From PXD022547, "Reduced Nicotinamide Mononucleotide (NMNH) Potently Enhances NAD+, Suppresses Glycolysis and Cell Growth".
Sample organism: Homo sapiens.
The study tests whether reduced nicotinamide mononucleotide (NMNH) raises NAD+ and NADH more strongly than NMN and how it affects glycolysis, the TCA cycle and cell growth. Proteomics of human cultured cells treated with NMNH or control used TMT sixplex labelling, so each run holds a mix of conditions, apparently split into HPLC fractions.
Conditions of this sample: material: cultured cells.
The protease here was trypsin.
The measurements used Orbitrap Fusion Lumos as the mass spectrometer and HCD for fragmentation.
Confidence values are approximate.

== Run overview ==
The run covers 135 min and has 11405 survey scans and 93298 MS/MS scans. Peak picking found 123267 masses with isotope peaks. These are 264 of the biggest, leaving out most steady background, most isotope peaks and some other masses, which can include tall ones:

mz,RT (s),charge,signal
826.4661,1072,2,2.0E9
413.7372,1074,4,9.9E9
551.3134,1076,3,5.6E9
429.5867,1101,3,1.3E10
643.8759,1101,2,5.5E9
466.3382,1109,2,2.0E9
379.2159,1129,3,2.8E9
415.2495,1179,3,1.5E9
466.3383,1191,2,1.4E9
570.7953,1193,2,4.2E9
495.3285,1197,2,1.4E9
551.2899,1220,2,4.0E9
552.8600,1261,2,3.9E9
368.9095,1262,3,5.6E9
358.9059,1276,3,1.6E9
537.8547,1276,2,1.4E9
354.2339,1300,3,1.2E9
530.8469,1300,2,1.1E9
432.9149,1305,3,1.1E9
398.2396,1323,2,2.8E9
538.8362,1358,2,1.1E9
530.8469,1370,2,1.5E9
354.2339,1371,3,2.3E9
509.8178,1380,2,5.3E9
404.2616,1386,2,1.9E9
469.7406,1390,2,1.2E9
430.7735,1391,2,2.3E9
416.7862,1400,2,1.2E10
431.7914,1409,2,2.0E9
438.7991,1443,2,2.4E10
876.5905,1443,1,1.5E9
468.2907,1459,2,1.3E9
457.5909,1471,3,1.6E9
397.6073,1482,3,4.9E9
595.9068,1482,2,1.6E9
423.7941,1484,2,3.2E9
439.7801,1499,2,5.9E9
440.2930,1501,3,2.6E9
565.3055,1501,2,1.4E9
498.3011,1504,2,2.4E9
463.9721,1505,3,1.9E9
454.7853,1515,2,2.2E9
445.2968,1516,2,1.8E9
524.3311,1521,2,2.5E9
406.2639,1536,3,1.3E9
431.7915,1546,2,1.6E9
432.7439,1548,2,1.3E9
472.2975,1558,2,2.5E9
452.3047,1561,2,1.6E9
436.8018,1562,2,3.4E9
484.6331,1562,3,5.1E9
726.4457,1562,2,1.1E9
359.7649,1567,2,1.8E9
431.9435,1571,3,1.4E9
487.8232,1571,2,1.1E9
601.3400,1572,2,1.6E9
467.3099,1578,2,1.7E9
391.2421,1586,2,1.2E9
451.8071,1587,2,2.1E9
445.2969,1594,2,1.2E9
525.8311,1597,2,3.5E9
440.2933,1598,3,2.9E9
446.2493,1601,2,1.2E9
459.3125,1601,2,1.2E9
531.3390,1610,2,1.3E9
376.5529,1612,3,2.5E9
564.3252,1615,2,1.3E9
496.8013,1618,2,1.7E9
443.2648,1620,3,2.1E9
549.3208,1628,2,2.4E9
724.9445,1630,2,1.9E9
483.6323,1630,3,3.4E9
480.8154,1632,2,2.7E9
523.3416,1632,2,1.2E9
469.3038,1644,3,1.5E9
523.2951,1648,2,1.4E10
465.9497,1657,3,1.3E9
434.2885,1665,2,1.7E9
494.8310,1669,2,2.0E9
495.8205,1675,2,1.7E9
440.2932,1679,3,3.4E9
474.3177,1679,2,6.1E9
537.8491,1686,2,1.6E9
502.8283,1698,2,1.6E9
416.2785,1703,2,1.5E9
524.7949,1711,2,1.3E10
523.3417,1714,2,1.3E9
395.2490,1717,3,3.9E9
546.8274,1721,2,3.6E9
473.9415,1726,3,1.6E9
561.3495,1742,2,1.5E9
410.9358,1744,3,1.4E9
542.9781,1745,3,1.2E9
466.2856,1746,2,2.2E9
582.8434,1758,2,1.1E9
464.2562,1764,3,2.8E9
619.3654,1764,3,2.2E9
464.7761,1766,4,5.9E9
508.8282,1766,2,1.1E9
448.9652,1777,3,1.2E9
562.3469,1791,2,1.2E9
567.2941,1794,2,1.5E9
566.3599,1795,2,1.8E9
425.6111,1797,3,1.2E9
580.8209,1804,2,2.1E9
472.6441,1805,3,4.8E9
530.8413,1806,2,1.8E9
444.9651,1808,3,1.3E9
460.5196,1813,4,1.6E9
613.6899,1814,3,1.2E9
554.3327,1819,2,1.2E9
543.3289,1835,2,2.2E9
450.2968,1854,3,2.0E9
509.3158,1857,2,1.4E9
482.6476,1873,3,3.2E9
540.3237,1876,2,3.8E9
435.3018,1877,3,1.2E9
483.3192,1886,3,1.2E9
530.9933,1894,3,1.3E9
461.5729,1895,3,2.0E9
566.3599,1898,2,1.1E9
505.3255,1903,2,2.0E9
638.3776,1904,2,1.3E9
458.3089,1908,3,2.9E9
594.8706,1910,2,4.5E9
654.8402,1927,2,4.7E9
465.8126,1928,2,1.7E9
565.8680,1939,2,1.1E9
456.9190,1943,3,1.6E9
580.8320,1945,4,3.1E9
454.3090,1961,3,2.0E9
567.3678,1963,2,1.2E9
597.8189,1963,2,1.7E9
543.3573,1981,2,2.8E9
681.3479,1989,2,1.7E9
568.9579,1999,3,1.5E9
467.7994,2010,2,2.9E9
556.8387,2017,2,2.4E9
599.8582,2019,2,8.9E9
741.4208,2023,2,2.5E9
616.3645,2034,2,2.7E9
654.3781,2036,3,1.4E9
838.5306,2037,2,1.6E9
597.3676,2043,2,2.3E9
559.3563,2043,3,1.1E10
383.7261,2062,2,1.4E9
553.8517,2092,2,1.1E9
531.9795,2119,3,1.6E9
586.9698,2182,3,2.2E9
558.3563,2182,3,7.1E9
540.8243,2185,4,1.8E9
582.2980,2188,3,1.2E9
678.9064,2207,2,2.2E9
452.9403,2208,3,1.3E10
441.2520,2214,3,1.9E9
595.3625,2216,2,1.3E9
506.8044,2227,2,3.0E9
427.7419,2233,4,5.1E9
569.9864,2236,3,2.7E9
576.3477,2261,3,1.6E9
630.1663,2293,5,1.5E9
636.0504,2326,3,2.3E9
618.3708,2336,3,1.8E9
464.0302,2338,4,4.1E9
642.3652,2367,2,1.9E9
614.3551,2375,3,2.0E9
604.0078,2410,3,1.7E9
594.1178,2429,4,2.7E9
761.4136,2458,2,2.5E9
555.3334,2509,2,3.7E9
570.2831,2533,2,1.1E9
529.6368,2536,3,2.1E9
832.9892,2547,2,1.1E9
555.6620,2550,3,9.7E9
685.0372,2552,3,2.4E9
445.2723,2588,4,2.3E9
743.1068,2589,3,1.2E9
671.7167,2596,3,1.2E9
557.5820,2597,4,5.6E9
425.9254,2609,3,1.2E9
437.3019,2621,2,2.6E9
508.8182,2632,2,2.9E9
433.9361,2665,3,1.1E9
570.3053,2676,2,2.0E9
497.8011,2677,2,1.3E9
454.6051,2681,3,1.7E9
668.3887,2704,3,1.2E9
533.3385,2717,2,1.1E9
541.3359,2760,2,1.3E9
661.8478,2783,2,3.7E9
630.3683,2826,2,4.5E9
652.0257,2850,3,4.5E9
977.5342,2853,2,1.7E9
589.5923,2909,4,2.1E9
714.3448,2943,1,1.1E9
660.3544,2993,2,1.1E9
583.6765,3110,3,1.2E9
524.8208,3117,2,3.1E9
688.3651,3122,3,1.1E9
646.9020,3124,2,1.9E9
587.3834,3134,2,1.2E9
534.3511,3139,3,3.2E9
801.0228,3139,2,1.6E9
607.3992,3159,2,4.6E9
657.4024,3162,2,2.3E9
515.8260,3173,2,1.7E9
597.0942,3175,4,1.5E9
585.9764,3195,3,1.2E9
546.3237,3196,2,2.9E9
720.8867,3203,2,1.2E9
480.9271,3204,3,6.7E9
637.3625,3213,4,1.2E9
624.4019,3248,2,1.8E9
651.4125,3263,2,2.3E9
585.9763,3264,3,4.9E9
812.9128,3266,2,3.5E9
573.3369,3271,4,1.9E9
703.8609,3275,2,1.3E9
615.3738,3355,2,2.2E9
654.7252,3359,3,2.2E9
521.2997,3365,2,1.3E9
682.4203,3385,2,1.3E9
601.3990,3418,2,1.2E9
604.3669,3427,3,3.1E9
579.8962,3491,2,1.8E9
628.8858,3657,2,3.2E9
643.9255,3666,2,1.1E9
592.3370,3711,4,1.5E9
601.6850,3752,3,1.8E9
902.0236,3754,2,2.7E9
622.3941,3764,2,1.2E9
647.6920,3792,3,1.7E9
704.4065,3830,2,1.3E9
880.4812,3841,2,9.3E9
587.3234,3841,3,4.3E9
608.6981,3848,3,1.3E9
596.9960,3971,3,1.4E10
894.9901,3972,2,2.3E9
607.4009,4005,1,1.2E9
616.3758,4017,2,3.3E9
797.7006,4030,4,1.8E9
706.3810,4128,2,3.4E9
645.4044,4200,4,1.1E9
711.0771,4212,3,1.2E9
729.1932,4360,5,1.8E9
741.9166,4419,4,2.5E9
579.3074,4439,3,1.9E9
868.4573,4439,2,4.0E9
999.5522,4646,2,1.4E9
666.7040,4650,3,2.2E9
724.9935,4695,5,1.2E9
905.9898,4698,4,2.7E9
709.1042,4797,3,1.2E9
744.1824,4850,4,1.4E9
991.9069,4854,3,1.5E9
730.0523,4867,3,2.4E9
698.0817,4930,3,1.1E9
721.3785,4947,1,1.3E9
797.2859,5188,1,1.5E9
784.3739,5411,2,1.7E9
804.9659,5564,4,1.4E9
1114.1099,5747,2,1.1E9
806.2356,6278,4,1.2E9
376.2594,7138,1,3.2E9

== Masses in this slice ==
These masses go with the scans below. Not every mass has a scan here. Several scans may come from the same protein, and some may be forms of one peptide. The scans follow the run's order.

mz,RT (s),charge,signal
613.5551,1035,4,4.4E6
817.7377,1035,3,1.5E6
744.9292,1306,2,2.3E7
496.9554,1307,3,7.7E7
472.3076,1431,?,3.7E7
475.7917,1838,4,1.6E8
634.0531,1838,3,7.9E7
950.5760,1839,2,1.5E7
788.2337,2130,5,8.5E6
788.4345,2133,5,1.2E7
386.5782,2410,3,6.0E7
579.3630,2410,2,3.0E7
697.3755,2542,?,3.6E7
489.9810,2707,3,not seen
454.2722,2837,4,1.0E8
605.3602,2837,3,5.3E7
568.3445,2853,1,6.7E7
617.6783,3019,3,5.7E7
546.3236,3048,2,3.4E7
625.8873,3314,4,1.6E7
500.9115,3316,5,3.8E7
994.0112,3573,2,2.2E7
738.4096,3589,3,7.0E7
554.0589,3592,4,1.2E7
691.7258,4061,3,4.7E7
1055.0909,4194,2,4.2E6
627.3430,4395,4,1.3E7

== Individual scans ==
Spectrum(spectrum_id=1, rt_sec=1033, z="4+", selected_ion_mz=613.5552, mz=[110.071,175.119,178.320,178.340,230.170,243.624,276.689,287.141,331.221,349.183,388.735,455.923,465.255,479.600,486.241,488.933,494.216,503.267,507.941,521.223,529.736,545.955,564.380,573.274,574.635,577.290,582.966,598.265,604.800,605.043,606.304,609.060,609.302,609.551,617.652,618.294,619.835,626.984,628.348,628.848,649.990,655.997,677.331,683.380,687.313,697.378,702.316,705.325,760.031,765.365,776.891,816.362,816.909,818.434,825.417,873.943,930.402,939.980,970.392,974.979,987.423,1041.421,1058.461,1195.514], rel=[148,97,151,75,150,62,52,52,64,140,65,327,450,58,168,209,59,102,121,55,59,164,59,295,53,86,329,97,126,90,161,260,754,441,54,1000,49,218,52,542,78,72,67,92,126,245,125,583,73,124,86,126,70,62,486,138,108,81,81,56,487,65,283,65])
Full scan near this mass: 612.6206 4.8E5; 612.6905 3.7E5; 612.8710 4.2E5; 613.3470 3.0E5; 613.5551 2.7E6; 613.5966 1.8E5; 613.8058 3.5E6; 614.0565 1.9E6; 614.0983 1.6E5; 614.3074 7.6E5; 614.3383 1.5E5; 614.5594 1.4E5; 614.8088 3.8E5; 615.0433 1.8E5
Top hit: [+229.1629]-GSEDSPPK[+229.1629]HAGNNESHSSR, near certain
Protein: Phosphatidylserine synthase 1 (PTDSS1, P48651)
Ion assignments: Imm-H = 110.071, y1 = 175.119, tag ion = 230.170, y4 2+ = 243.624, y5 2+ = 287.141, y3 = 349.183, b9 3+ = 465.255, y4 = 486.241, b10 3+ = 488.933, y9 2+ = 494.216, b3 = 503.267, b11 3+ = 507.941, y10-NH3 2+ = 521.223, y10 2+ = 529.736, b12 3+ = 545.955, y5 = 573.274, y14 3+ = 582.966, y11 2+ = 598.265, prec-NH3 4+ = 609.302, prec-NH3 4+ iso1 = 609.551, b4 = 618.294, b14 3+ = 626.984, b8 2+ = 628.848, b15 3+ = 655.997, a5 = 677.331, b5-H2O = 687.313, b9 2+ = 697.378, y6 = 702.316, b5 = 705.325, y12 2+ = 776.891, y7 = 816.362, y13-NH3 2+ = 816.909, b12 2+ = 818.434, y13 2+ = 825.417, y14 2+ = 873.943, y8 = 930.402, y9-NH3 = 970.392, y16 2+ = 974.979, y9 = 987.423, y10 = 1058.461, y11 = 1195.514

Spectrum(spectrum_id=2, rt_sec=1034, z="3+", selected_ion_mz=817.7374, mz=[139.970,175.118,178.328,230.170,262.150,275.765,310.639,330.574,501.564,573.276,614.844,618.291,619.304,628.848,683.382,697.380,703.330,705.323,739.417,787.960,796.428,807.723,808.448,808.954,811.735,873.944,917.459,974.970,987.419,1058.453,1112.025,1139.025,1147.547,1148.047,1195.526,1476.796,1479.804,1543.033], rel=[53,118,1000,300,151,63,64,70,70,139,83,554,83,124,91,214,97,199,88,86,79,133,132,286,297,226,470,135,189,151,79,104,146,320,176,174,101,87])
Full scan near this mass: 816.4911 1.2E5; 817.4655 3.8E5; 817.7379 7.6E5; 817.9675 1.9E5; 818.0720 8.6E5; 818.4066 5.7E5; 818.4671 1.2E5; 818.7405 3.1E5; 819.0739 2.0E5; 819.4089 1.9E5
Same neutral mass as scan 1, at another charge and at about the same time. Shared peaks include that scan's b9 2+, y1, y5, y9, y10, y11, y14 2+ and y16 2+.
Top hit: [+229.1629]-GSEDSPPK[+229.1629]HAGNNESHSSR, near certain
Protein: Phosphatidylserine synthase 1 (PTDSS1, P48651)
Ion assignments: y1 = 175.118, tag ion = 230.170, y2 = 262.150, y5 = 573.276, b4 = 618.291, b8 2+ = 628.848, b9 2+ = 697.380, b5 = 705.323, prec-H2O 3+ = 811.735, y14 2+ = 873.944, y15 2+ = 917.459, y16 2+ = 974.970, y9 = 987.419, y10 = 1058.453, y11 = 1195.526

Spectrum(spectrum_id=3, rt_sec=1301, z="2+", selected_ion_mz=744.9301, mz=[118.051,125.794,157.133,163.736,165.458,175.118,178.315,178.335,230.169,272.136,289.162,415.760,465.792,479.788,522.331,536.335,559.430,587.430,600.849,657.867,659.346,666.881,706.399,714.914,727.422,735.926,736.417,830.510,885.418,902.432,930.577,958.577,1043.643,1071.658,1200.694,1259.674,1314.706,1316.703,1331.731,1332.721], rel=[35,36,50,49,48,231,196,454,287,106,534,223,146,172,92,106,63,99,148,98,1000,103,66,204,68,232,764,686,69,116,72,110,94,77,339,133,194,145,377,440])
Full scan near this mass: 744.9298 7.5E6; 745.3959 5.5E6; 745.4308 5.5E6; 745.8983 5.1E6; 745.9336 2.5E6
Top hit: [+229.1629]-K[+229.1629]QDGAIENR, near certain
Protein: Plasma membrane calcium-transporting ATPase 1 (ATP2B1, P20020)
Ion assignments: y1 = 175.118, tag ion = 230.169, y2-NH3 = 272.136, y2 = 289.162, b5 2+ = 479.788, b6 2+ = 536.335, a1 = 559.430, b1 = 587.430, b7 2+ = 600.849, b8 2+ = 657.867, y6 = 659.346, prec-H2O 2+ = 735.926, prec-NH3 2+ = 736.417, b3 = 830.510, y8-NH3 = 885.418, y8 = 902.432, a5 = 930.577, b5 = 958.577, b6 = 1071.658, b7 = 1200.694

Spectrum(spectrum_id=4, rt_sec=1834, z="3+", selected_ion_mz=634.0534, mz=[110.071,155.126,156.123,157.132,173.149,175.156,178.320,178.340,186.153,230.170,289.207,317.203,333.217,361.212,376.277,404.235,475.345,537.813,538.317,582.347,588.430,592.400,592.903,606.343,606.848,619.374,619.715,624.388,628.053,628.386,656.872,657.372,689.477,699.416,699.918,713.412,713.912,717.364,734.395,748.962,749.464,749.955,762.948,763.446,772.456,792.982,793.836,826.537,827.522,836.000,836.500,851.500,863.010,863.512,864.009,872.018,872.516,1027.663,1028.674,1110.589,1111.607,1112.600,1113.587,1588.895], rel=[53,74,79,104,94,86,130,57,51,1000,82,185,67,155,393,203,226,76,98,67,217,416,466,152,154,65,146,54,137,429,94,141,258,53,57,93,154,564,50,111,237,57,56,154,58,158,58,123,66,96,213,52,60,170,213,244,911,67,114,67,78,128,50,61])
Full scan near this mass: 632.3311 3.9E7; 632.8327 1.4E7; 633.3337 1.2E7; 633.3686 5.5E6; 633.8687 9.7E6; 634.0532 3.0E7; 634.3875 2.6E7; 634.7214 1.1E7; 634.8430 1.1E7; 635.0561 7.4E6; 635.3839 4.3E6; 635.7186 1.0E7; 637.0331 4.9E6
Top hit: [+229.1629]-SSPTDK[+229.1629]HTLVK[+229.1629], near certain
Protein: Plasma membrane calcium-transporting ATPase 1 (ATP2B1, P20020) (or a close relative)
Ion assignments: Imm-H = 110.071, tag ion = 230.170, a1 = 289.207, b1 = 317.203, y1 = 376.277, b2 = 404.235, y2 = 475.345, b6 2+ = 537.813, b6 2+ iso1 = 538.317, y3 = 588.430, y6 2+ = 592.400, y6 2+ iso1 = 592.903, b7 2+ = 606.343, b7 2+ iso1 = 606.848, prec-H2O 3+ = 628.053, prec-NH3 3+ = 628.386, b8 2+ = 656.872, b8 2+ iso1 = 657.372, y4 = 689.477, b9 2+ = 713.412, b9 2+ iso1 = 713.912, b5 = 717.364, y9 2+ = 748.962, b10 2+ = 762.948, y5 = 826.537

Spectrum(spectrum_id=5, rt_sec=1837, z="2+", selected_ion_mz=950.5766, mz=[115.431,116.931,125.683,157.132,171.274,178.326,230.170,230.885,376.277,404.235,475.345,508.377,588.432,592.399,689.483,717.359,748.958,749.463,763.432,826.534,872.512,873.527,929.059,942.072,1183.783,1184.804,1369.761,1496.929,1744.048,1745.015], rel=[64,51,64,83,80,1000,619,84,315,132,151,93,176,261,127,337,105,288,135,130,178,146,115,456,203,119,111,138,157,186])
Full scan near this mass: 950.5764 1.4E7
The same neutral mass as scan 4, in a different charge state and at about the same time. The peaks in common include that scan's b5, y1, y2, y3, y4, y5, y6 2+ and y9 2+.
Top hit: [+229.1629]-SSPTDK[+229.1629]HTLVK[+229.1629], near certain
Protein: Plasma membrane calcium-transporting ATPase 1 (ATP2B1, P20020) (or a close relative)
Ion assignments: tag ion = 230.170, y1 = 376.277, b2 = 404.235, y2 = 475.345, y3 = 588.432, y6 2+ = 592.399, y4 = 689.483, b5 = 717.359, y9 2+ = 748.958, y5 = 826.534, prec-NH3 2+ = 942.072, y6 = 1183.783, y9 = 1496.929

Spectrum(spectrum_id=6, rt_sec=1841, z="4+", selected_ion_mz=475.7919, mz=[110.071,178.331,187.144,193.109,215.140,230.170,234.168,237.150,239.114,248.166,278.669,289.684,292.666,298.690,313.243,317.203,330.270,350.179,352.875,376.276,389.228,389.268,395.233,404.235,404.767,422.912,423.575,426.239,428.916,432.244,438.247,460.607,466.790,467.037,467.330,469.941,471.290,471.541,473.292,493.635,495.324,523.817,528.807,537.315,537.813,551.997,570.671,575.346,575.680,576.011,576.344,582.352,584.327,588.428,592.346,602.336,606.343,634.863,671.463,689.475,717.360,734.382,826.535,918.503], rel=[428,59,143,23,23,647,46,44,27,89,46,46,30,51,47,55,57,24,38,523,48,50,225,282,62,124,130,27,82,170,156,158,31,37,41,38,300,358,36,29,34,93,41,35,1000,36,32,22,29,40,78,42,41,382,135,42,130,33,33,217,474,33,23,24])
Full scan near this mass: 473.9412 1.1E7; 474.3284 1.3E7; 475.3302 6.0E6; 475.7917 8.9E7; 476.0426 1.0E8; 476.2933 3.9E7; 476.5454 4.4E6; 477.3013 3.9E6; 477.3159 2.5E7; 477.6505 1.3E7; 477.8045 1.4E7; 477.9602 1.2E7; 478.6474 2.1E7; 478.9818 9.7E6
Same neutral mass as scan 4, in a different charge state and at about the same time. Shared peaks include that scan's b2, b5, b6 2+, b7 2+, y1, y3, y4 and y5.
Top hit: [+229.1629]-SSPTDK[+229.1629]HTLVK[+229.1629], near certain
Protein: Plasma membrane calcium-transporting ATPase 1 (ATP2B1, P20020) (or a close relative)
Ion assignments: Imm-H = 110.071, internal TL-CO = 187.144, internal TL = 215.140, tag ion = 230.170, internal HT = 239.114, b1 = 317.203, y1 = 376.276, b2 = 404.235, y5-H2O 2+ = 404.767, b8 3+ = 438.247, internal K[+229.1629]H-CO = 467.330, prec-H2O 4+ = 471.290, prec-NH3 4+ = 471.541, a3 = 473.292, internal K[+229.1629]H = 495.324, b6-H2O 2+ = 528.807, b6 2+ = 537.813, b4-H2O = 584.327, y3 = 588.428, b4 = 602.336, b7 2+ = 606.343, y4-H2O = 671.463, y4 = 689.475, b5 = 717.360, y5 = 826.535

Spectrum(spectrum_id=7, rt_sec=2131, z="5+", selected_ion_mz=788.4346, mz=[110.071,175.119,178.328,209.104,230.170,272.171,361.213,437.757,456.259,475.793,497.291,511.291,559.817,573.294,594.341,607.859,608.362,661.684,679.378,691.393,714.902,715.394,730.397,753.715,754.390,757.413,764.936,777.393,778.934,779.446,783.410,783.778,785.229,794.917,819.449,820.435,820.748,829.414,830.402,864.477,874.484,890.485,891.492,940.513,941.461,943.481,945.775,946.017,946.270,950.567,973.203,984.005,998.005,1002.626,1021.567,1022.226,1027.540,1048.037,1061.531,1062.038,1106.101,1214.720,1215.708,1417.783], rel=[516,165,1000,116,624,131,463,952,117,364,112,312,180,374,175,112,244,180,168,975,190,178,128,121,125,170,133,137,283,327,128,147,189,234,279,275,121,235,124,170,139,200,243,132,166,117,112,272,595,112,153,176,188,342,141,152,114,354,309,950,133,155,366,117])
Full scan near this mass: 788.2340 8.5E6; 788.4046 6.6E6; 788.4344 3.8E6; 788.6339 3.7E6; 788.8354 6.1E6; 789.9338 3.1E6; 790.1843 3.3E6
Top hit: [+229.1629]-GDK[+229.1629]DFPPAAAQVAHQK[+229.1629]PHASMDK[+229.1629]HPSPR as its M+1 isotope, very likely
Protein: Death-associated protein 1 (DAP, P51397)
Ion assignments: Imm-H = 110.071, y1 = 175.119, tag ion = 230.170, y2 = 272.171, b4 2+ = 437.757, y4 = 456.259, y6 2+ = 475.793, b5 2+ = 511.291, b6 2+ = 559.817, b9 2+ = 679.378, b10 2+ = 714.902, b11 2+ = 778.934, b16 3+ = 783.778, y12 2+ = 794.917, b12-H2O 2+ = 819.449, y22 3+ = 940.513, y6 = 950.567, b5 = 1021.567, y15 2+ = 1106.101

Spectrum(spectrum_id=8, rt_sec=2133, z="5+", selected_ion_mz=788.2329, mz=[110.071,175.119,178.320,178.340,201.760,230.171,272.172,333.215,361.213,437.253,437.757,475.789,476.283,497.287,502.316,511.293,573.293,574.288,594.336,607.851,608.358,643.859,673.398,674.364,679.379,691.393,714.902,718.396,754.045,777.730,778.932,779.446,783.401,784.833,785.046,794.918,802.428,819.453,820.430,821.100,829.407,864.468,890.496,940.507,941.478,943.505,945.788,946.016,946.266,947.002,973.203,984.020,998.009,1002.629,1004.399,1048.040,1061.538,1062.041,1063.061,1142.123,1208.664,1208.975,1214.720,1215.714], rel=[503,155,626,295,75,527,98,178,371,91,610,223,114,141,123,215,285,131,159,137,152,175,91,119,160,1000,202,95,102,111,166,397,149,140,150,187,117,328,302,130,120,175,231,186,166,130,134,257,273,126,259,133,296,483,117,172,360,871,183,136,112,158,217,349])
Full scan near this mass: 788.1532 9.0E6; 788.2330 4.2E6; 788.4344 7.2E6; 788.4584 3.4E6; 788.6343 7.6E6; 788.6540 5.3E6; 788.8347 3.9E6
Top hit: [+229.1629]-GDK[+229.1629]DFPPAAAQVAHQK[+229.1629]PHASMDK[+229.1629]HPSPR, very likely
Protein: Death-associated protein 1 (DAP, P51397)
Ion assignments: Imm-H = 110.071, y1 = 175.119, tag ion = 230.171, y2 = 272.172, b4 2+ = 437.757, y6 2+ = 475.789, b5 2+ = 511.293, b8 2+ = 643.859, b9 2+ = 679.379, b10 2+ = 714.902, b11 2+ = 778.932, prec-NH3 5+ = 784.833, y12 2+ = 794.918, b12-H2O 2+ = 819.453, y22 3+ = 940.507

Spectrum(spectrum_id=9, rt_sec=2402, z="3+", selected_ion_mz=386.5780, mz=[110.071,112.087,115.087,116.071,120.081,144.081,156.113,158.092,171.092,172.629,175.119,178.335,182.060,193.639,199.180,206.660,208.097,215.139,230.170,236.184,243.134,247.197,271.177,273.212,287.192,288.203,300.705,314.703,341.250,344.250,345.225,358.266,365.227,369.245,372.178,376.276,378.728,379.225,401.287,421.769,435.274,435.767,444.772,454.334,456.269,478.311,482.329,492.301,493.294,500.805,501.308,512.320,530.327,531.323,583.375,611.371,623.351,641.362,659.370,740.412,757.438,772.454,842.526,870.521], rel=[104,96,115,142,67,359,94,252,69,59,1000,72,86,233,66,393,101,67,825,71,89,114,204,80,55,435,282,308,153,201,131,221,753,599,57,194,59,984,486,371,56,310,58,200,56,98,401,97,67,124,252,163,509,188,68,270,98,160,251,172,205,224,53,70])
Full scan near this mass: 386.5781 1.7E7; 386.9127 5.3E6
Top hit: [+229.1629]-RLEELLR, very likely
Protein: Exosome RNA helicase MTR4 (MTREX, P42285) (or a close relative)
Ion assignments: Imm-R-NH3 = 112.087, y1-NH3 = 158.092, y1 = 175.119, b1 2+ = 193.639, internal LE-CO = 215.139, tag ion = 230.170, internal LE = 243.134, y2-NH3 = 271.177, y2 = 288.203, b3 2+ = 314.703, internal LEE = 372.178, b4 2+ = 379.225, y3 = 401.287, b5 2+ = 435.767, b2-NH3 = 482.329, b6 2+ = 492.301, y4-H2O = 512.320, y4 = 530.327, b3-NH3 = 611.371, y5-H2O = 641.362, y5 = 659.370, b4-NH3 = 740.412, b4 = 757.438, y6 = 772.454, a5 = 842.526, b5 = 870.521

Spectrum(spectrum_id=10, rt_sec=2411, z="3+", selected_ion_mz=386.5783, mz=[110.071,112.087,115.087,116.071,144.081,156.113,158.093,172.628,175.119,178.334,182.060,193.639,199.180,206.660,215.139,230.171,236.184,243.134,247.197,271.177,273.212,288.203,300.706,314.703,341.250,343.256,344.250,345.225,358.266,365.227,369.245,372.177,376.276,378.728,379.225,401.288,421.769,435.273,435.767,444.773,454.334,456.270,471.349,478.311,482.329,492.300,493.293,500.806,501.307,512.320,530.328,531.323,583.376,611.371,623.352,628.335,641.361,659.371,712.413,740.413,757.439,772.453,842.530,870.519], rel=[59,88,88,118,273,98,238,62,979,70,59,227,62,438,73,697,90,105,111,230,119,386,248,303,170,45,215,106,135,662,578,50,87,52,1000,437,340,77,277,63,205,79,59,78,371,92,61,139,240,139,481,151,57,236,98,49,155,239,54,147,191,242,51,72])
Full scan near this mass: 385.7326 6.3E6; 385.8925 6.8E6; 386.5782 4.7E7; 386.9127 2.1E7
The same precursor as scan 9 and at about the same time. The peaks in common include scan 9's b5 2+, b6 2+, y1, y2, y3, y4, y5 and y6.
Top hit: [+229.1629]-RLEELLR, very likely
Protein: Exosome RNA helicase MTR4 (MTREX, P42285) (or a close relative)
Ion assignments: Imm-R-NH3 = 112.087, y1-NH3 = 158.093, y1 = 175.119, b1 2+ = 193.639, internal LE-CO = 215.139, tag ion = 230.171, internal LE = 243.134, y2-NH3 = 271.177, y2 = 288.203, b3 2+ = 314.703, internal LEE = 372.177, b4 2+ = 379.225, y3 = 401.288, b5 2+ = 435.767, b2-NH3 = 482.329, b6 2+ = 492.300, y4-H2O = 512.320, y4 = 530.328, b3-NH3 = 611.371, y5-H2O = 641.361, y5 = 659.371, b4-NH3 = 740.413, b4 = 757.439, y6 = 772.453, a5 = 842.530, b5 = 870.519

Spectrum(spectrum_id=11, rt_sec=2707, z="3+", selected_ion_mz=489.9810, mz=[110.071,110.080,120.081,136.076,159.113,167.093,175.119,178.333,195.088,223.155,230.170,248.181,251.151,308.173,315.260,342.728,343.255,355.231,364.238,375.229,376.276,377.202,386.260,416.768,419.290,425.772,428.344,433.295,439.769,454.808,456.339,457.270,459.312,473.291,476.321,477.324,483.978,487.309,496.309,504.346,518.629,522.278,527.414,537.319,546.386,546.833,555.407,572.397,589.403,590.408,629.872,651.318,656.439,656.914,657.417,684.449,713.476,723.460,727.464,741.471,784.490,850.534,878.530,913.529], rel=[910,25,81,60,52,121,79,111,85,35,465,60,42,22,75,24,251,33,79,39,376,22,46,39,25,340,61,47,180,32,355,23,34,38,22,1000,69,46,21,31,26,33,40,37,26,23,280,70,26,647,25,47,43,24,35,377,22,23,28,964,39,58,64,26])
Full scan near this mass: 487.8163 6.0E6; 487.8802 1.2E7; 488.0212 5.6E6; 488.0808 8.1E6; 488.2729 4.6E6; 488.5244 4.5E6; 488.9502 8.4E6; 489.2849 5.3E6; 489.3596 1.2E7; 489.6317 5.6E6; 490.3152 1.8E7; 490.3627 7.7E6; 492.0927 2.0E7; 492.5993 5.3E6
Top hit: [+229.1629]-LIVEGHLTK[+229.1629], near certain
Protein: Sarcolemmal membrane-associated protein (SLMAP, Q14BN4)
Ion assignments: Imm-H = 110.071, internal GH-CO = 167.093, internal GH = 195.088, internal HL-CO = 223.155, tag ion = 230.170, internal HL = 251.151, internal GHL = 308.173, a1 = 315.260, b1 = 343.255, y4-H2O 2+ = 355.231, y4 2+ = 364.238, y1 = 376.276, a2 = 428.344, b6 2+ = 439.769, b2 = 456.339, y6 2+ = 457.270, y2-H2O = 459.312, y2 = 477.324, prec-H2O 3+ = 483.978, b7-H2O 2+ = 487.309, b7 2+ = 496.309, a3 = 527.414, b8 2+ = 546.833, b3 = 555.407, y3-H2O = 572.397, y3 = 590.408, b4 = 684.449, a5 = 713.476, b5-H2O = 723.460, y4 = 727.464, b5 = 741.471, y5 = 784.490, a6 = 850.534, b6 = 878.530, y6 = 913.529

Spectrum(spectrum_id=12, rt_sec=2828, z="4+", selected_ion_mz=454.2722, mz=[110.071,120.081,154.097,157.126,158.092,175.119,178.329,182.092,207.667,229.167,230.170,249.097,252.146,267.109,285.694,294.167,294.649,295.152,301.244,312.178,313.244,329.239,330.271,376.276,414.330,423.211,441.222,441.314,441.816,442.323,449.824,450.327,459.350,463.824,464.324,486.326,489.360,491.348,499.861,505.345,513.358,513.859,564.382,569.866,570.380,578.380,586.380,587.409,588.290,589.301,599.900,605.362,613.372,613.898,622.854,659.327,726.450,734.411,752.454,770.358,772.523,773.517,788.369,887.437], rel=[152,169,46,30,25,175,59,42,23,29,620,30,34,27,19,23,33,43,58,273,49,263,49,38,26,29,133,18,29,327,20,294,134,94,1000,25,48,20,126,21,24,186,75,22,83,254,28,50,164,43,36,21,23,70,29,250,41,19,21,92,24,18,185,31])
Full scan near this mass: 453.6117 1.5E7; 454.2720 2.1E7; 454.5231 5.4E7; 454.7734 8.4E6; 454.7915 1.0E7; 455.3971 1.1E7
Top hit: [+229.1629]-VIQK[+229.1629]VEAFEHR, near certain
Protein: Exosome RNA helicase MTR4 (MTREX, P42285)
Ion assignments: Imm-H = 110.071, Imm-F = 120.081, y1-NH3 = 158.092, y1 = 175.119, tag ion = 230.170, internal EH-H2O = 249.097, internal EH = 267.109, y2-H2O = 294.167, y4 2+ = 294.649, y2-NH3 = 295.152, a1 = 301.244, y2 = 312.178, b1 = 329.239, a2 = 414.330, y3-H2O = 423.211, y3 = 441.222, b2 = 442.323, b4 2+ = 464.324, internal QK[+229.1629] = 486.326, b5-NH3 2+ = 505.345, b5 2+ = 513.859, b6-NH3 2+ = 569.866, b3 = 570.380, b6 2+ = 578.380, internal K[+229.1629]VE = 586.380, y4 = 588.290, prec 3+ = 605.362, b7 2+ = 613.898, y8 2+ = 622.854, y5 = 659.327, y10-H2O 2+ = 734.411, y6-H2O = 770.358, y6 = 788.369, y7 = 887.437

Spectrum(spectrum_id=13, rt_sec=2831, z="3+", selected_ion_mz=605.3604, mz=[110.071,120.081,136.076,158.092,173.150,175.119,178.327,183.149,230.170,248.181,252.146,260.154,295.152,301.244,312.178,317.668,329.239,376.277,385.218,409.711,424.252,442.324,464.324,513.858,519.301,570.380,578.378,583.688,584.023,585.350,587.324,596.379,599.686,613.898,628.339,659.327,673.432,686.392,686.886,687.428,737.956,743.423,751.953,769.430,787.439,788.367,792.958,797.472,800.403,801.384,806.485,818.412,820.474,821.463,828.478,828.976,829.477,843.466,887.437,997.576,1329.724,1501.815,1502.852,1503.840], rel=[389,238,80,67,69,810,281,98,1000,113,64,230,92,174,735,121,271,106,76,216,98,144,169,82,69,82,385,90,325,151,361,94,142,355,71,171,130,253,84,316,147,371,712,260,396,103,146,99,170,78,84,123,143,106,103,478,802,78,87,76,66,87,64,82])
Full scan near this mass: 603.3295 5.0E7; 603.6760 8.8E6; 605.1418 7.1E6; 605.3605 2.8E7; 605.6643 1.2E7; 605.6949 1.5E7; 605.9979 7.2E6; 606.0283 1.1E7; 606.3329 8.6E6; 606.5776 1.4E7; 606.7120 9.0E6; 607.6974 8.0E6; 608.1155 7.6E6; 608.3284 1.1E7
Same neutral mass as scan 12, in a different charge state and at about the same time. The peaks in common include scan 12's b5 2+, b6 2+, b7 2+, y1, y2, y5, y6 and y7.
Top hit: [+229.1629]-VIQK[+229.1629]VEAFEHR, near certain
Protein: Exosome RNA helicase MTR4 (MTREX, P42285)
Ion assignments: Imm-H = 110.071, Imm-F = 120.081, y1-NH3 = 158.092, y1 = 175.119, tag ion = 230.170, y2-NH3 = 295.152, a1 = 301.244, y2 = 312.178, b1 = 329.239, b2 = 442.324, b4 2+ = 464.324, b5 2+ = 513.858, b3 = 570.380, b6 2+ = 578.378, prec-NH3 3+ = 599.686, b7 2+ = 613.898, y5 = 659.327, y9 2+ = 686.886, b8 2+ = 687.428, y10 2+ = 743.423, b9 2+ = 751.953, y6 = 788.367, y7 = 887.437
Looks chimeric with: [+229.1629]-IEDVTPIPSDSTRR, 3+, precursor 605.66. Ions: y4 = 519.301, b3 = 587.324, b4 = 686.392, b5 = 787.439, y7 = 818.412, b7 = 997.576

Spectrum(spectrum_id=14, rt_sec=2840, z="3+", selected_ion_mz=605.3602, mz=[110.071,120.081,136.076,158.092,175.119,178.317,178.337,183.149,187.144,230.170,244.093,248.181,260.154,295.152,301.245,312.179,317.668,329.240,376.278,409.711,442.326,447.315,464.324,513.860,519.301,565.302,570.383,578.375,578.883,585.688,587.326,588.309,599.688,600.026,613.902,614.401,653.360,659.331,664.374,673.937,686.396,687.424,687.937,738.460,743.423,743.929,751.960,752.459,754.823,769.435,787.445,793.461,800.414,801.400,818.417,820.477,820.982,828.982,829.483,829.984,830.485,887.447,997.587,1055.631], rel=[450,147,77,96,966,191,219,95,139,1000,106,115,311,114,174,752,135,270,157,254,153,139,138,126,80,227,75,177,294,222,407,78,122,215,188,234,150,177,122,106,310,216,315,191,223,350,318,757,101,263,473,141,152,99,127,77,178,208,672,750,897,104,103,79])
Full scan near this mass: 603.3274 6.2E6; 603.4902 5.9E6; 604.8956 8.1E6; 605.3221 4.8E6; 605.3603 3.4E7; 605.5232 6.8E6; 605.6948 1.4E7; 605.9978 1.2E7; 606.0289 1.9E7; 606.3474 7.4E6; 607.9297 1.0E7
Same precursor as scan 13 and at about the same time. Shared peaks include that scan's b7 2+, b8 2+, b9 2+, y1, y2, y5, y7 and y10 2+.
Top hit: [+229.1629]-VIQK[+229.1629]VEAFEHR, near certain
Protein: Exosome RNA helicase MTR4 (MTREX, P42285)
Ion assignments: Imm-H = 110.071, Imm-F = 120.081, y1-NH3 = 158.092, y1 = 175.119, tag ion = 230.170, y2-NH3 = 295.152, a1 = 301.245, y2 = 312.179, b1 = 329.240, b2 = 442.326, b4 2+ = 464.324, b5 2+ = 513.860, b3 = 570.383, b6 2+ = 578.375, prec-NH3 3+ = 599.688, prec-NH3 3+ iso1 = 600.026, b7 2+ = 613.902, b7 2+ iso1 = 614.401, y5 = 659.331, b8 2+ = 687.424, y10 2+ = 743.423, y10 2+ iso1 = 743.929, b9 2+ = 751.960, b10 2+ = 820.477, y7 = 887.447
Looks chimeric with: [+229.1629]-IEDVTPIPSDSTRR, 3+, precursor 605.66. Ions: y4 = 519.301, b3 = 587.326, b4 = 686.396, b5 = 787.445, y7 = 818.417

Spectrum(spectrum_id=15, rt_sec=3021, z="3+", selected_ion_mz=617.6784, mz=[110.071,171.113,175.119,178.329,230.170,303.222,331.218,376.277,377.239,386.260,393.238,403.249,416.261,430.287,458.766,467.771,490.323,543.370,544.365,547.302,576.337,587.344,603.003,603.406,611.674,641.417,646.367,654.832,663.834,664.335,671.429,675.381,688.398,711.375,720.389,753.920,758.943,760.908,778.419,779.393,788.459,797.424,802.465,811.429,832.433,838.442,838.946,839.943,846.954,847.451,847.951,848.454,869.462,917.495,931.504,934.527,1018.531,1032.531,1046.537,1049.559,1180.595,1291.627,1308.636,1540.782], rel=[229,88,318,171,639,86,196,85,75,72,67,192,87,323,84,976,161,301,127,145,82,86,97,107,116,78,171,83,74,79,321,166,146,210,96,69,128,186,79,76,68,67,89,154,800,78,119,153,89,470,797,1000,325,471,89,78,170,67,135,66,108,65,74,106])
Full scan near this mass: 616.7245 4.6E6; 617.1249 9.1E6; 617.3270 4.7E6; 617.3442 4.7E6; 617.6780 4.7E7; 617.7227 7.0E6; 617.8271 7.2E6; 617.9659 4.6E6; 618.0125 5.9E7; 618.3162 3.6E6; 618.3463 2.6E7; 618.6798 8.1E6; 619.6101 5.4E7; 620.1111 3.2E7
Top hit: [+229.1629]-TVLQMDELK[+229.1629]C[+57.0215]R, near certain
Protein: Exosome RNA helicase MTR4 (MTREX, P42285)
Ion assignments: y1 = 175.119, tag ion = 230.170, a1 = 303.222, b1 = 331.218, y4 2+ = 403.249, b2 = 430.287, y5-H2O 2+ = 458.766, y5 2+ = 467.771, b3 = 543.370, prec-H2O 3+ = 611.674, y8 2+ = 654.832, b4 = 671.429, y3-NH3 = 675.381, y9 2+ = 711.375, b9 2+ = 758.943, y10 2+ = 760.908, y4-NH3 = 788.459, b5 = 802.465, b6 = 917.495, y5 = 934.527, y6-NH3 = 1032.531, b7 = 1046.537, y6 = 1049.559, y7 = 1180.595, y8-NH3 = 1291.627

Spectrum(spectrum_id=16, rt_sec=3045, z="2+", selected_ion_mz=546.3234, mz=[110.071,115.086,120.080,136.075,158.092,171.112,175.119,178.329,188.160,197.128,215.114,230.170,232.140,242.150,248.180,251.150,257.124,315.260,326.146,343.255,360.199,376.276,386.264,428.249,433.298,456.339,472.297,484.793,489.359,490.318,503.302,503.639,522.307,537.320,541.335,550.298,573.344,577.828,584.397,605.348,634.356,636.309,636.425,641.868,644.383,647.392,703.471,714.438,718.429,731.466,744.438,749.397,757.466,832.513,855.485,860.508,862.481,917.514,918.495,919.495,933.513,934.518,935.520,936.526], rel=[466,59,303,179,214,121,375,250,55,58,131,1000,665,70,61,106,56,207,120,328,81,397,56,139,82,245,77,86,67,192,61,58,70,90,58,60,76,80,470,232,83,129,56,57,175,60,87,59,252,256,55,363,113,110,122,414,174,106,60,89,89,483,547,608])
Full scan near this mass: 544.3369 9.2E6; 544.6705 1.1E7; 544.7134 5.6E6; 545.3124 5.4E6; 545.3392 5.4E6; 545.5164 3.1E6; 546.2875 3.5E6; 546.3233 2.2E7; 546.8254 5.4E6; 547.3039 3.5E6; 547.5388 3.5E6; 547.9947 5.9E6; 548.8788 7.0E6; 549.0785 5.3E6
Top hit: [+229.1629]-LLQFEGR, near certain
Protein: Cyclin-dependent kinase 16 (CDK16, Q00536)
Ion assignments: Imm-F = 120.080, y1-NH3 = 158.092, y1 = 175.119, y2-NH3 = 215.114, tag ion = 230.170, y2 = 232.140, a1 = 315.260, b1 = 343.255, b2 = 456.339, prec-H2O 2+ = 537.320, b3 = 584.397, y5 = 636.309, a4 = 703.471, b4-NH3 = 714.438, b4 = 731.466, y6 = 749.397, a5 = 832.513, b5 = 860.508

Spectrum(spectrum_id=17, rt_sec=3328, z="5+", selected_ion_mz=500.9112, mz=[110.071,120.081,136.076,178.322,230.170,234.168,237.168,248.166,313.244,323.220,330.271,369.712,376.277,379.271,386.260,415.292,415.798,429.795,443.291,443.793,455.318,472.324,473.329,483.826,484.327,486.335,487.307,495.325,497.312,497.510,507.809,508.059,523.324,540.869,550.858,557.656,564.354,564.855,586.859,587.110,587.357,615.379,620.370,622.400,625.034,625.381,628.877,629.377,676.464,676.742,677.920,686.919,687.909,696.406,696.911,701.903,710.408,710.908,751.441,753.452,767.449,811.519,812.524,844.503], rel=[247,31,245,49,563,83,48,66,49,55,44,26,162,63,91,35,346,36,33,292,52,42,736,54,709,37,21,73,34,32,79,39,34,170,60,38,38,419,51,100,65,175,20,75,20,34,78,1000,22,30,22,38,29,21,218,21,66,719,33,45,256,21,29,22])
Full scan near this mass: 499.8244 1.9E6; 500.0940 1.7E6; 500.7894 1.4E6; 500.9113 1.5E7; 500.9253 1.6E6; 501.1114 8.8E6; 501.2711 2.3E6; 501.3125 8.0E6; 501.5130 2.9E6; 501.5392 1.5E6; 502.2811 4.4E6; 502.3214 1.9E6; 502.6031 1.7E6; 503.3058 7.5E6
Top hit: [+229.1629]-LGK[+229.1629]EIEEYIHK[+229.1629]PK[+229.1629], near certain
Protein: Exosome RNA helicase MTR4 (MTREX, P42285)
Ion assignments: Imm-H = 110.071, Imm-Y = 136.076, tag ion = 230.170, y2 2+ = 237.168, y4 3+ = 323.220, y1 = 376.277, b3 2+ = 379.271, y3 2+ = 415.798, b4 2+ = 443.793, y2-H2O = 455.318, y2 = 473.329, y4 2+ = 484.327, internal K[+229.1629]E = 487.307, internal HK[+229.1629] = 495.325, prec-H2O 5+ = 497.312, prec-NH3 5+ = 497.510, y5 2+ = 540.869, b10 3+ = 557.656, b6 2+ = 564.855, b7-H2O 2+ = 620.370, y6 2+ = 622.400, b7 2+ = 629.377, b11 3+ = 676.742, y7-H2O 2+ = 677.920, y7 2+ = 686.919, b8-H2O 2+ = 701.903, b8 2+ = 710.908, y8 2+ = 751.441, b9 2+ = 767.449

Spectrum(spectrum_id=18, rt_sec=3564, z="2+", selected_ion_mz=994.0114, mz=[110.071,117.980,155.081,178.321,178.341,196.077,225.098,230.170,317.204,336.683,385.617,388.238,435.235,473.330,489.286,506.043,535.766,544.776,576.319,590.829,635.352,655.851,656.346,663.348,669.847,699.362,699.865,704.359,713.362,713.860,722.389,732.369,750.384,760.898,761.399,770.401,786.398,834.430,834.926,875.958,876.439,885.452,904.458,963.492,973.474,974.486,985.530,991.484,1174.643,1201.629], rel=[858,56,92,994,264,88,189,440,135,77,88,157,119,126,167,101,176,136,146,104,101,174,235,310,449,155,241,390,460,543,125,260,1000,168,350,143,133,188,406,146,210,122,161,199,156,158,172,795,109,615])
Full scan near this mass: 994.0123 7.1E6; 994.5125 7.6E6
Top hit: [+229.1629]-SATSSSPGSPLHSLETSL, likely; [+229.1629]-SATSSSPGSPIHSLETSL, long shot
Protein: Plasma membrane calcium-transporting ATPase 1 (ATP2B1, P20020) (or a close relative)
Ion assignments (first sequence): Imm-H = 110.071, internal PG = 155.081, internal HS = 225.098, tag ion = 230.170, b1 = 317.204, b2 = 388.238, internal SPLH = 435.235, b3 = 489.286, b4 = 576.319, a5 = 635.352, b5 = 663.348, b12 2+ = 669.847, b13-H2O 2+ = 704.359, b13 2+ = 713.362, b13 2+ iso1 = 713.860, a6 = 722.389, b6-H2O = 732.369, b6 = 750.384, b14-H2O 2+ = 760.898, y7 = 786.398, b15 2+ = 834.430, b8 = 904.458, a9 = 963.492, b9-H2O = 973.474, b9-H2O iso1 = 974.486, b9 = 991.484, b11 = 1201.629

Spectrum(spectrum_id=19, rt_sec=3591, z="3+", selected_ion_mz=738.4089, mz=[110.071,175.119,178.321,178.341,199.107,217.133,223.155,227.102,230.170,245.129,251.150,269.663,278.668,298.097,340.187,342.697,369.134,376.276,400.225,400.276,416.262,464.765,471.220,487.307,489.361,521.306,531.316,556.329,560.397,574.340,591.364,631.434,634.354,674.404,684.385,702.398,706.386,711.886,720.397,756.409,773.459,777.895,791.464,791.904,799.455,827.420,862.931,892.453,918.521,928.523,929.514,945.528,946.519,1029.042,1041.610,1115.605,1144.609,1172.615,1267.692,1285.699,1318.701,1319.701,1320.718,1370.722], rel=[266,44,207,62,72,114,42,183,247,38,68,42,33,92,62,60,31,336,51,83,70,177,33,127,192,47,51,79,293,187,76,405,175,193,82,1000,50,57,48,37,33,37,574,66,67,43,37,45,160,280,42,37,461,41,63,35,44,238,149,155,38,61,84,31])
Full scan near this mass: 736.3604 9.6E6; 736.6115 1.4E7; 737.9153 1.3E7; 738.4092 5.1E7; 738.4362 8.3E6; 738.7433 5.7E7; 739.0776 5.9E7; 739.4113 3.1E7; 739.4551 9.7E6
Top hit: [+229.1629]-GISSQPFPELHC[+57.0215]AALK[+229.1629], near certain
Protein: 26S proteasome non-ATPase regulatory subunit 5 (PSMD5, Q16401)
Ion assignments: Imm-H = 110.071, internal PE-CO = 199.107, internal PF-CO = 217.133, internal LH-CO = 223.155, internal PE = 227.102, tag ion = 230.170, internal PF = 245.129, internal LH = 251.150, internal HC[+57.0215] = 298.097, internal PEL = 340.187, internal HC[+57.0215]A = 369.134, y1 = 376.276, b2 = 400.276, y6 2+ = 464.765, internal PFPE = 471.220, b3 = 487.307, y2 = 489.361, y7 2+ = 521.306, b4-H2O = 556.329, y3 = 560.397, b4 = 574.340, y4 = 631.434, y9 2+ = 634.354, a5 = 674.404, b5-H2O = 684.385, b5 = 702.398, b11 2+ = 711.886, y11 2+ = 756.409, y5 = 791.464, b12 2+ = 791.904, b6 = 799.455, b13 2+ = 827.420, b14 2+ = 862.931, a7 = 918.521, y6 = 928.523, b7 = 946.519, y7 = 1041.610, b9 = 1172.615, y9 = 1267.692, b10 = 1285.699

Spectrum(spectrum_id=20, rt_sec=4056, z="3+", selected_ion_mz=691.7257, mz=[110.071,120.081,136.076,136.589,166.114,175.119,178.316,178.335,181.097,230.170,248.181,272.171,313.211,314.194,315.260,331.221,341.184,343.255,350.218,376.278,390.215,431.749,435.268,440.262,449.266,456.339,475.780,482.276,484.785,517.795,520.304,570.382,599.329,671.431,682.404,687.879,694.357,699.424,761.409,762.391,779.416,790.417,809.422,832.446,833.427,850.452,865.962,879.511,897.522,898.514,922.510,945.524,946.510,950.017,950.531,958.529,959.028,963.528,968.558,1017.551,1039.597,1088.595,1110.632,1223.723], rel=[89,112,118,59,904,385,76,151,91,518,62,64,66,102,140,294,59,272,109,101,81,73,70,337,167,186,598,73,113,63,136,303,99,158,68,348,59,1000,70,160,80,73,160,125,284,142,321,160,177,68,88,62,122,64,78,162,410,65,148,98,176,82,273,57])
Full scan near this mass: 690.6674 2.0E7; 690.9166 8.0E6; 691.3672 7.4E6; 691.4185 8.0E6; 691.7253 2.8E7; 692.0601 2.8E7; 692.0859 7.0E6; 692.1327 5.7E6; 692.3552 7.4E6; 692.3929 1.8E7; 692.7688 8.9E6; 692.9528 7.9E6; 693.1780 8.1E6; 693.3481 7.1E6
Top hit: [+229.1629]-IINEPTAAAIAYGLDRR, near certain
Protein: Heat shock 70 kDa protein 6 (HSPA6, P17066)
Ion assignments: Imm-Y = 136.076, y2 2+ = 166.114, y1 = 175.119, tag ion = 230.170, y2-H2O = 313.211, y2-NH3 = 314.194, a1 = 315.260, y2 = 331.221, internal PTAA = 341.184, b1 = 343.255, y6 2+ = 390.215, b2 = 456.339, y8 2+ = 482.276, y9 2+ = 517.795, b3 = 570.382, y5-NH3 = 599.329, a4 = 671.431, b4-NH3 = 682.404, y13 2+ = 687.879, b4 = 699.424, y6-H2O = 761.409, y6-NH3 = 762.391, y6 = 779.416, y15 2+ = 809.422, y7-H2O = 832.446, y7-NH3 = 833.427, y7 = 850.452, y16 2+ = 865.962, b6-H2O = 879.511, b6 = 897.522, y8-H2O = 945.524, y8-NH3 = 946.510, y8 = 963.528, b7 = 968.558, y9-NH3 = 1017.551, b8 = 1039.597, y10-NH3 = 1088.595, b9 = 1110.632, b10 = 1223.723

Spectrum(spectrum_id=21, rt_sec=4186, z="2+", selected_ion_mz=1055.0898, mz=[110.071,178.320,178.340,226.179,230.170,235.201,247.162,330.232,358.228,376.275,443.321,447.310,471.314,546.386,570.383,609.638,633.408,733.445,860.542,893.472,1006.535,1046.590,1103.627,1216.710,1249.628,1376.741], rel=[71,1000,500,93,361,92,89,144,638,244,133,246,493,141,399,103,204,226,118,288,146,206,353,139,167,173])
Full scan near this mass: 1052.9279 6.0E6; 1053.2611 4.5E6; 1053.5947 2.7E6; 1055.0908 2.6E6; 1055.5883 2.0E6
Top hit: [+229.1629]-QIVYC[+57.0215]IGGENLSVAK[+229.1629], near certain
Protein: 26S proteasome non-ATPase regulatory subunit 5 (PSMD5, Q16401)
Ion assignments: tag ion = 230.170, a1 = 330.232, b1 = 358.228, y1 = 376.275, a2 = 443.321, y2 = 447.310, b2 = 471.314, y3 = 546.386, b3 = 570.383, y4 = 633.408, b4 = 733.445, y6 = 860.542, b5 = 893.472, y8 = 1046.590, y9 = 1103.627, y10 = 1216.710, b9 = 1249.628, y11 = 1376.741

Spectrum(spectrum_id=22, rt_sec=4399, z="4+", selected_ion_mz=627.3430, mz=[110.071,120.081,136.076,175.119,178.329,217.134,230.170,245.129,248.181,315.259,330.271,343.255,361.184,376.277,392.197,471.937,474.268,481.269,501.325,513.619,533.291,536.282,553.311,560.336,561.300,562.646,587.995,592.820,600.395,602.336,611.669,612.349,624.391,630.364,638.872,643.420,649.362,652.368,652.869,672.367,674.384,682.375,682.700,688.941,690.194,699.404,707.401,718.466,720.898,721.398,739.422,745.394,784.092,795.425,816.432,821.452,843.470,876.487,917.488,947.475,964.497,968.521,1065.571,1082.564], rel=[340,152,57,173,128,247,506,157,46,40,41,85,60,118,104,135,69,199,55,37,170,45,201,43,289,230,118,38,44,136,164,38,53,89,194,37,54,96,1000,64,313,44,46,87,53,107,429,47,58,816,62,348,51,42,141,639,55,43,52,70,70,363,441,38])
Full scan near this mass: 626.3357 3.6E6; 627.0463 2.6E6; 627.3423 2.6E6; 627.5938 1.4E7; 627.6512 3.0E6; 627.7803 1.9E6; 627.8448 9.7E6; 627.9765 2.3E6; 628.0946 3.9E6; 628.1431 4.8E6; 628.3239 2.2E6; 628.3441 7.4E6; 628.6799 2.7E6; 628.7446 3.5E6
Top hit: [+229.1629]-ISAEDAMK[+229.1629]HPFFLSLGER, near certain
Protein: Cyclin-dependent kinase 16 (CDK16, Q00536)
Ion assignments: Imm-H = 110.071, Imm-F = 120.081, y1 = 175.119, internal PF-CO = 217.134, tag ion = 230.170, internal PF = 245.129, a1 = 315.259, b1 = 343.255, y3 = 361.184, internal PFF = 392.197, y4 = 474.268, b9 3+ = 481.269, b3 = 501.325, b10 3+ = 513.619, y9 2+ = 533.291, y5 = 561.300, b11 3+ = 562.646, y13 3+ = 587.995, y10-H2O 2+ = 592.820, b12 3+ = 611.669, b4 = 630.364, b13 3+ = 649.362, b8 2+ = 652.869, y6 = 674.384, b9 2+ = 721.398, b5 = 745.394, b6 = 816.432, y7 = 821.452, b7 = 947.475, y8 = 968.521, y9 = 1065.571, y17 2+ = 1082.564

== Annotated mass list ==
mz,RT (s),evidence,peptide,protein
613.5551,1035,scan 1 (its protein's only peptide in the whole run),[+229.1629]-GSEDSPPK[+229.1629]HAGNNESHSSR,PTDSS1 (rests on one peptide)
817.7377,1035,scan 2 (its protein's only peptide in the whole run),[+229.1629]-GSEDSPPK[+229.1629]HAGNNESHSSR,PTDSS1 (rests on one peptide)
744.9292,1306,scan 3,[+229.1629]-K[+229.1629]QDGAIENR,ATP2B1
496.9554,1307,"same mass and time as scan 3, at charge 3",[+229.1629]-K[+229.1629]QDGAIENR,ATP2B1
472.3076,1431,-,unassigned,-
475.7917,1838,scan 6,[+229.1629]-SSPTDK[+229.1629]HTLVK[+229.1629],ATP2B1 (or a close relative)
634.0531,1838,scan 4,[+229.1629]-SSPTDK[+229.1629]HTLVK[+229.1629],ATP2B1 (or a close relative)
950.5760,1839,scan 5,[+229.1629]-SSPTDK[+229.1629]HTLVK[+229.1629],ATP2B1 (or a close relative)
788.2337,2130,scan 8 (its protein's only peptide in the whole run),[+229.1629]-GDK[+229.1629]DFPPAAAQVAHQK[+229.1629]PHASMDK[+229.1629]HPSPR,DAP (rests on one peptide)
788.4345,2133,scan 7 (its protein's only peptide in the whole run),[+229.1629]-GDK[+229.1629]DFPPAAAQVAHQK[+229.1629]PHASMDK[+229.1629]HPSPR as its M+1 isotope,DAP (rests on one peptide)
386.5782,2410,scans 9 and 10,[+229.1629]-RLEELLR,MTREX (or a close relative)
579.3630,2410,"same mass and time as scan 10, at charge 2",[+229.1629]-RLEELLR,MTREX (or a close relative)
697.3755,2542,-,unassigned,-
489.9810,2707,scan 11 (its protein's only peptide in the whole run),[+229.1629]-LIVEGHLTK[+229.1629],SLMAP (rests on one peptide)
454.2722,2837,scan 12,[+229.1629]-VIQK[+229.1629]VEAFEHR,MTREX
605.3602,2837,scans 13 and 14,[+229.1629]-VIQK[+229.1629]VEAFEHR,MTREX
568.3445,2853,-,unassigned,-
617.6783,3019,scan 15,[+229.1629]-TVLQMDELK[+229.1629]C[+57.0215]R,MTREX
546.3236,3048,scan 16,[+229.1629]-LLQFEGR,CDK16
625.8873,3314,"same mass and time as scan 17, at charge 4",[+229.1629]-LGK[+229.1629]EIEEYIHK[+229.1629]PK[+229.1629],MTREX
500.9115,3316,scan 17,[+229.1629]-LGK[+229.1629]EIEEYIHK[+229.1629]PK[+229.1629],MTREX
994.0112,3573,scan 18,[+229.1629]-SATSSSPGSPLHSLETSL (I or L uncertain),ATP2B1 (or a close relative)
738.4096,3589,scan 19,[+229.1629]-GISSQPFPELHC[+57.0215]AALK[+229.1629],PSMD5
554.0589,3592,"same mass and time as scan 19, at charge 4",[+229.1629]-GISSQPFPELHC[+57.0215]AALK[+229.1629],PSMD5
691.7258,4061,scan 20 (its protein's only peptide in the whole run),[+229.1629]-IINEPTAAAIAYGLDRR,HSPA6 (rests on one peptide)
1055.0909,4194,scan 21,[+229.1629]-QIVYC[+57.0215]IGGENLSVAK[+229.1629],PSMD5
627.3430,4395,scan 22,[+229.1629]-ISAEDAMK[+229.1629]HPFFLSLGER,CDK16

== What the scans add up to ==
- Scans 3, 4, 5, 6 and 18: 3 peptides of Plasma membrane calcium-transporting ATPase 1 (ATP2B1, P20020). These scans cover residues 312-320, 768-778 and 1203-1220 of its 1220 residues. 2 of the peptides could also come from a close relative.
- Scans 9, 10, 12, 13, 14, 15 and 17: 4 peptides of Exosome RNA helicase MTR4 (MTREX, P42285). These scans cover residues 636-648, 793-803, 844-854 and 999-1005 of its 1042 residues. 1 of the peptides could also come from a close relative.
- Scans 16 and 22: 2 peptides of Cyclin-dependent kinase 16 (CDK16, Q00536). These scans cover residues 426-432 and 435-452 of its 496 residues.
- Scans 19 and 21: 2 peptides of 26S proteasome non-ATPase regulatory subunit 5 (PSMD5, Q16401). These scans cover residues 129-143 and 401-416 of its 504 residues.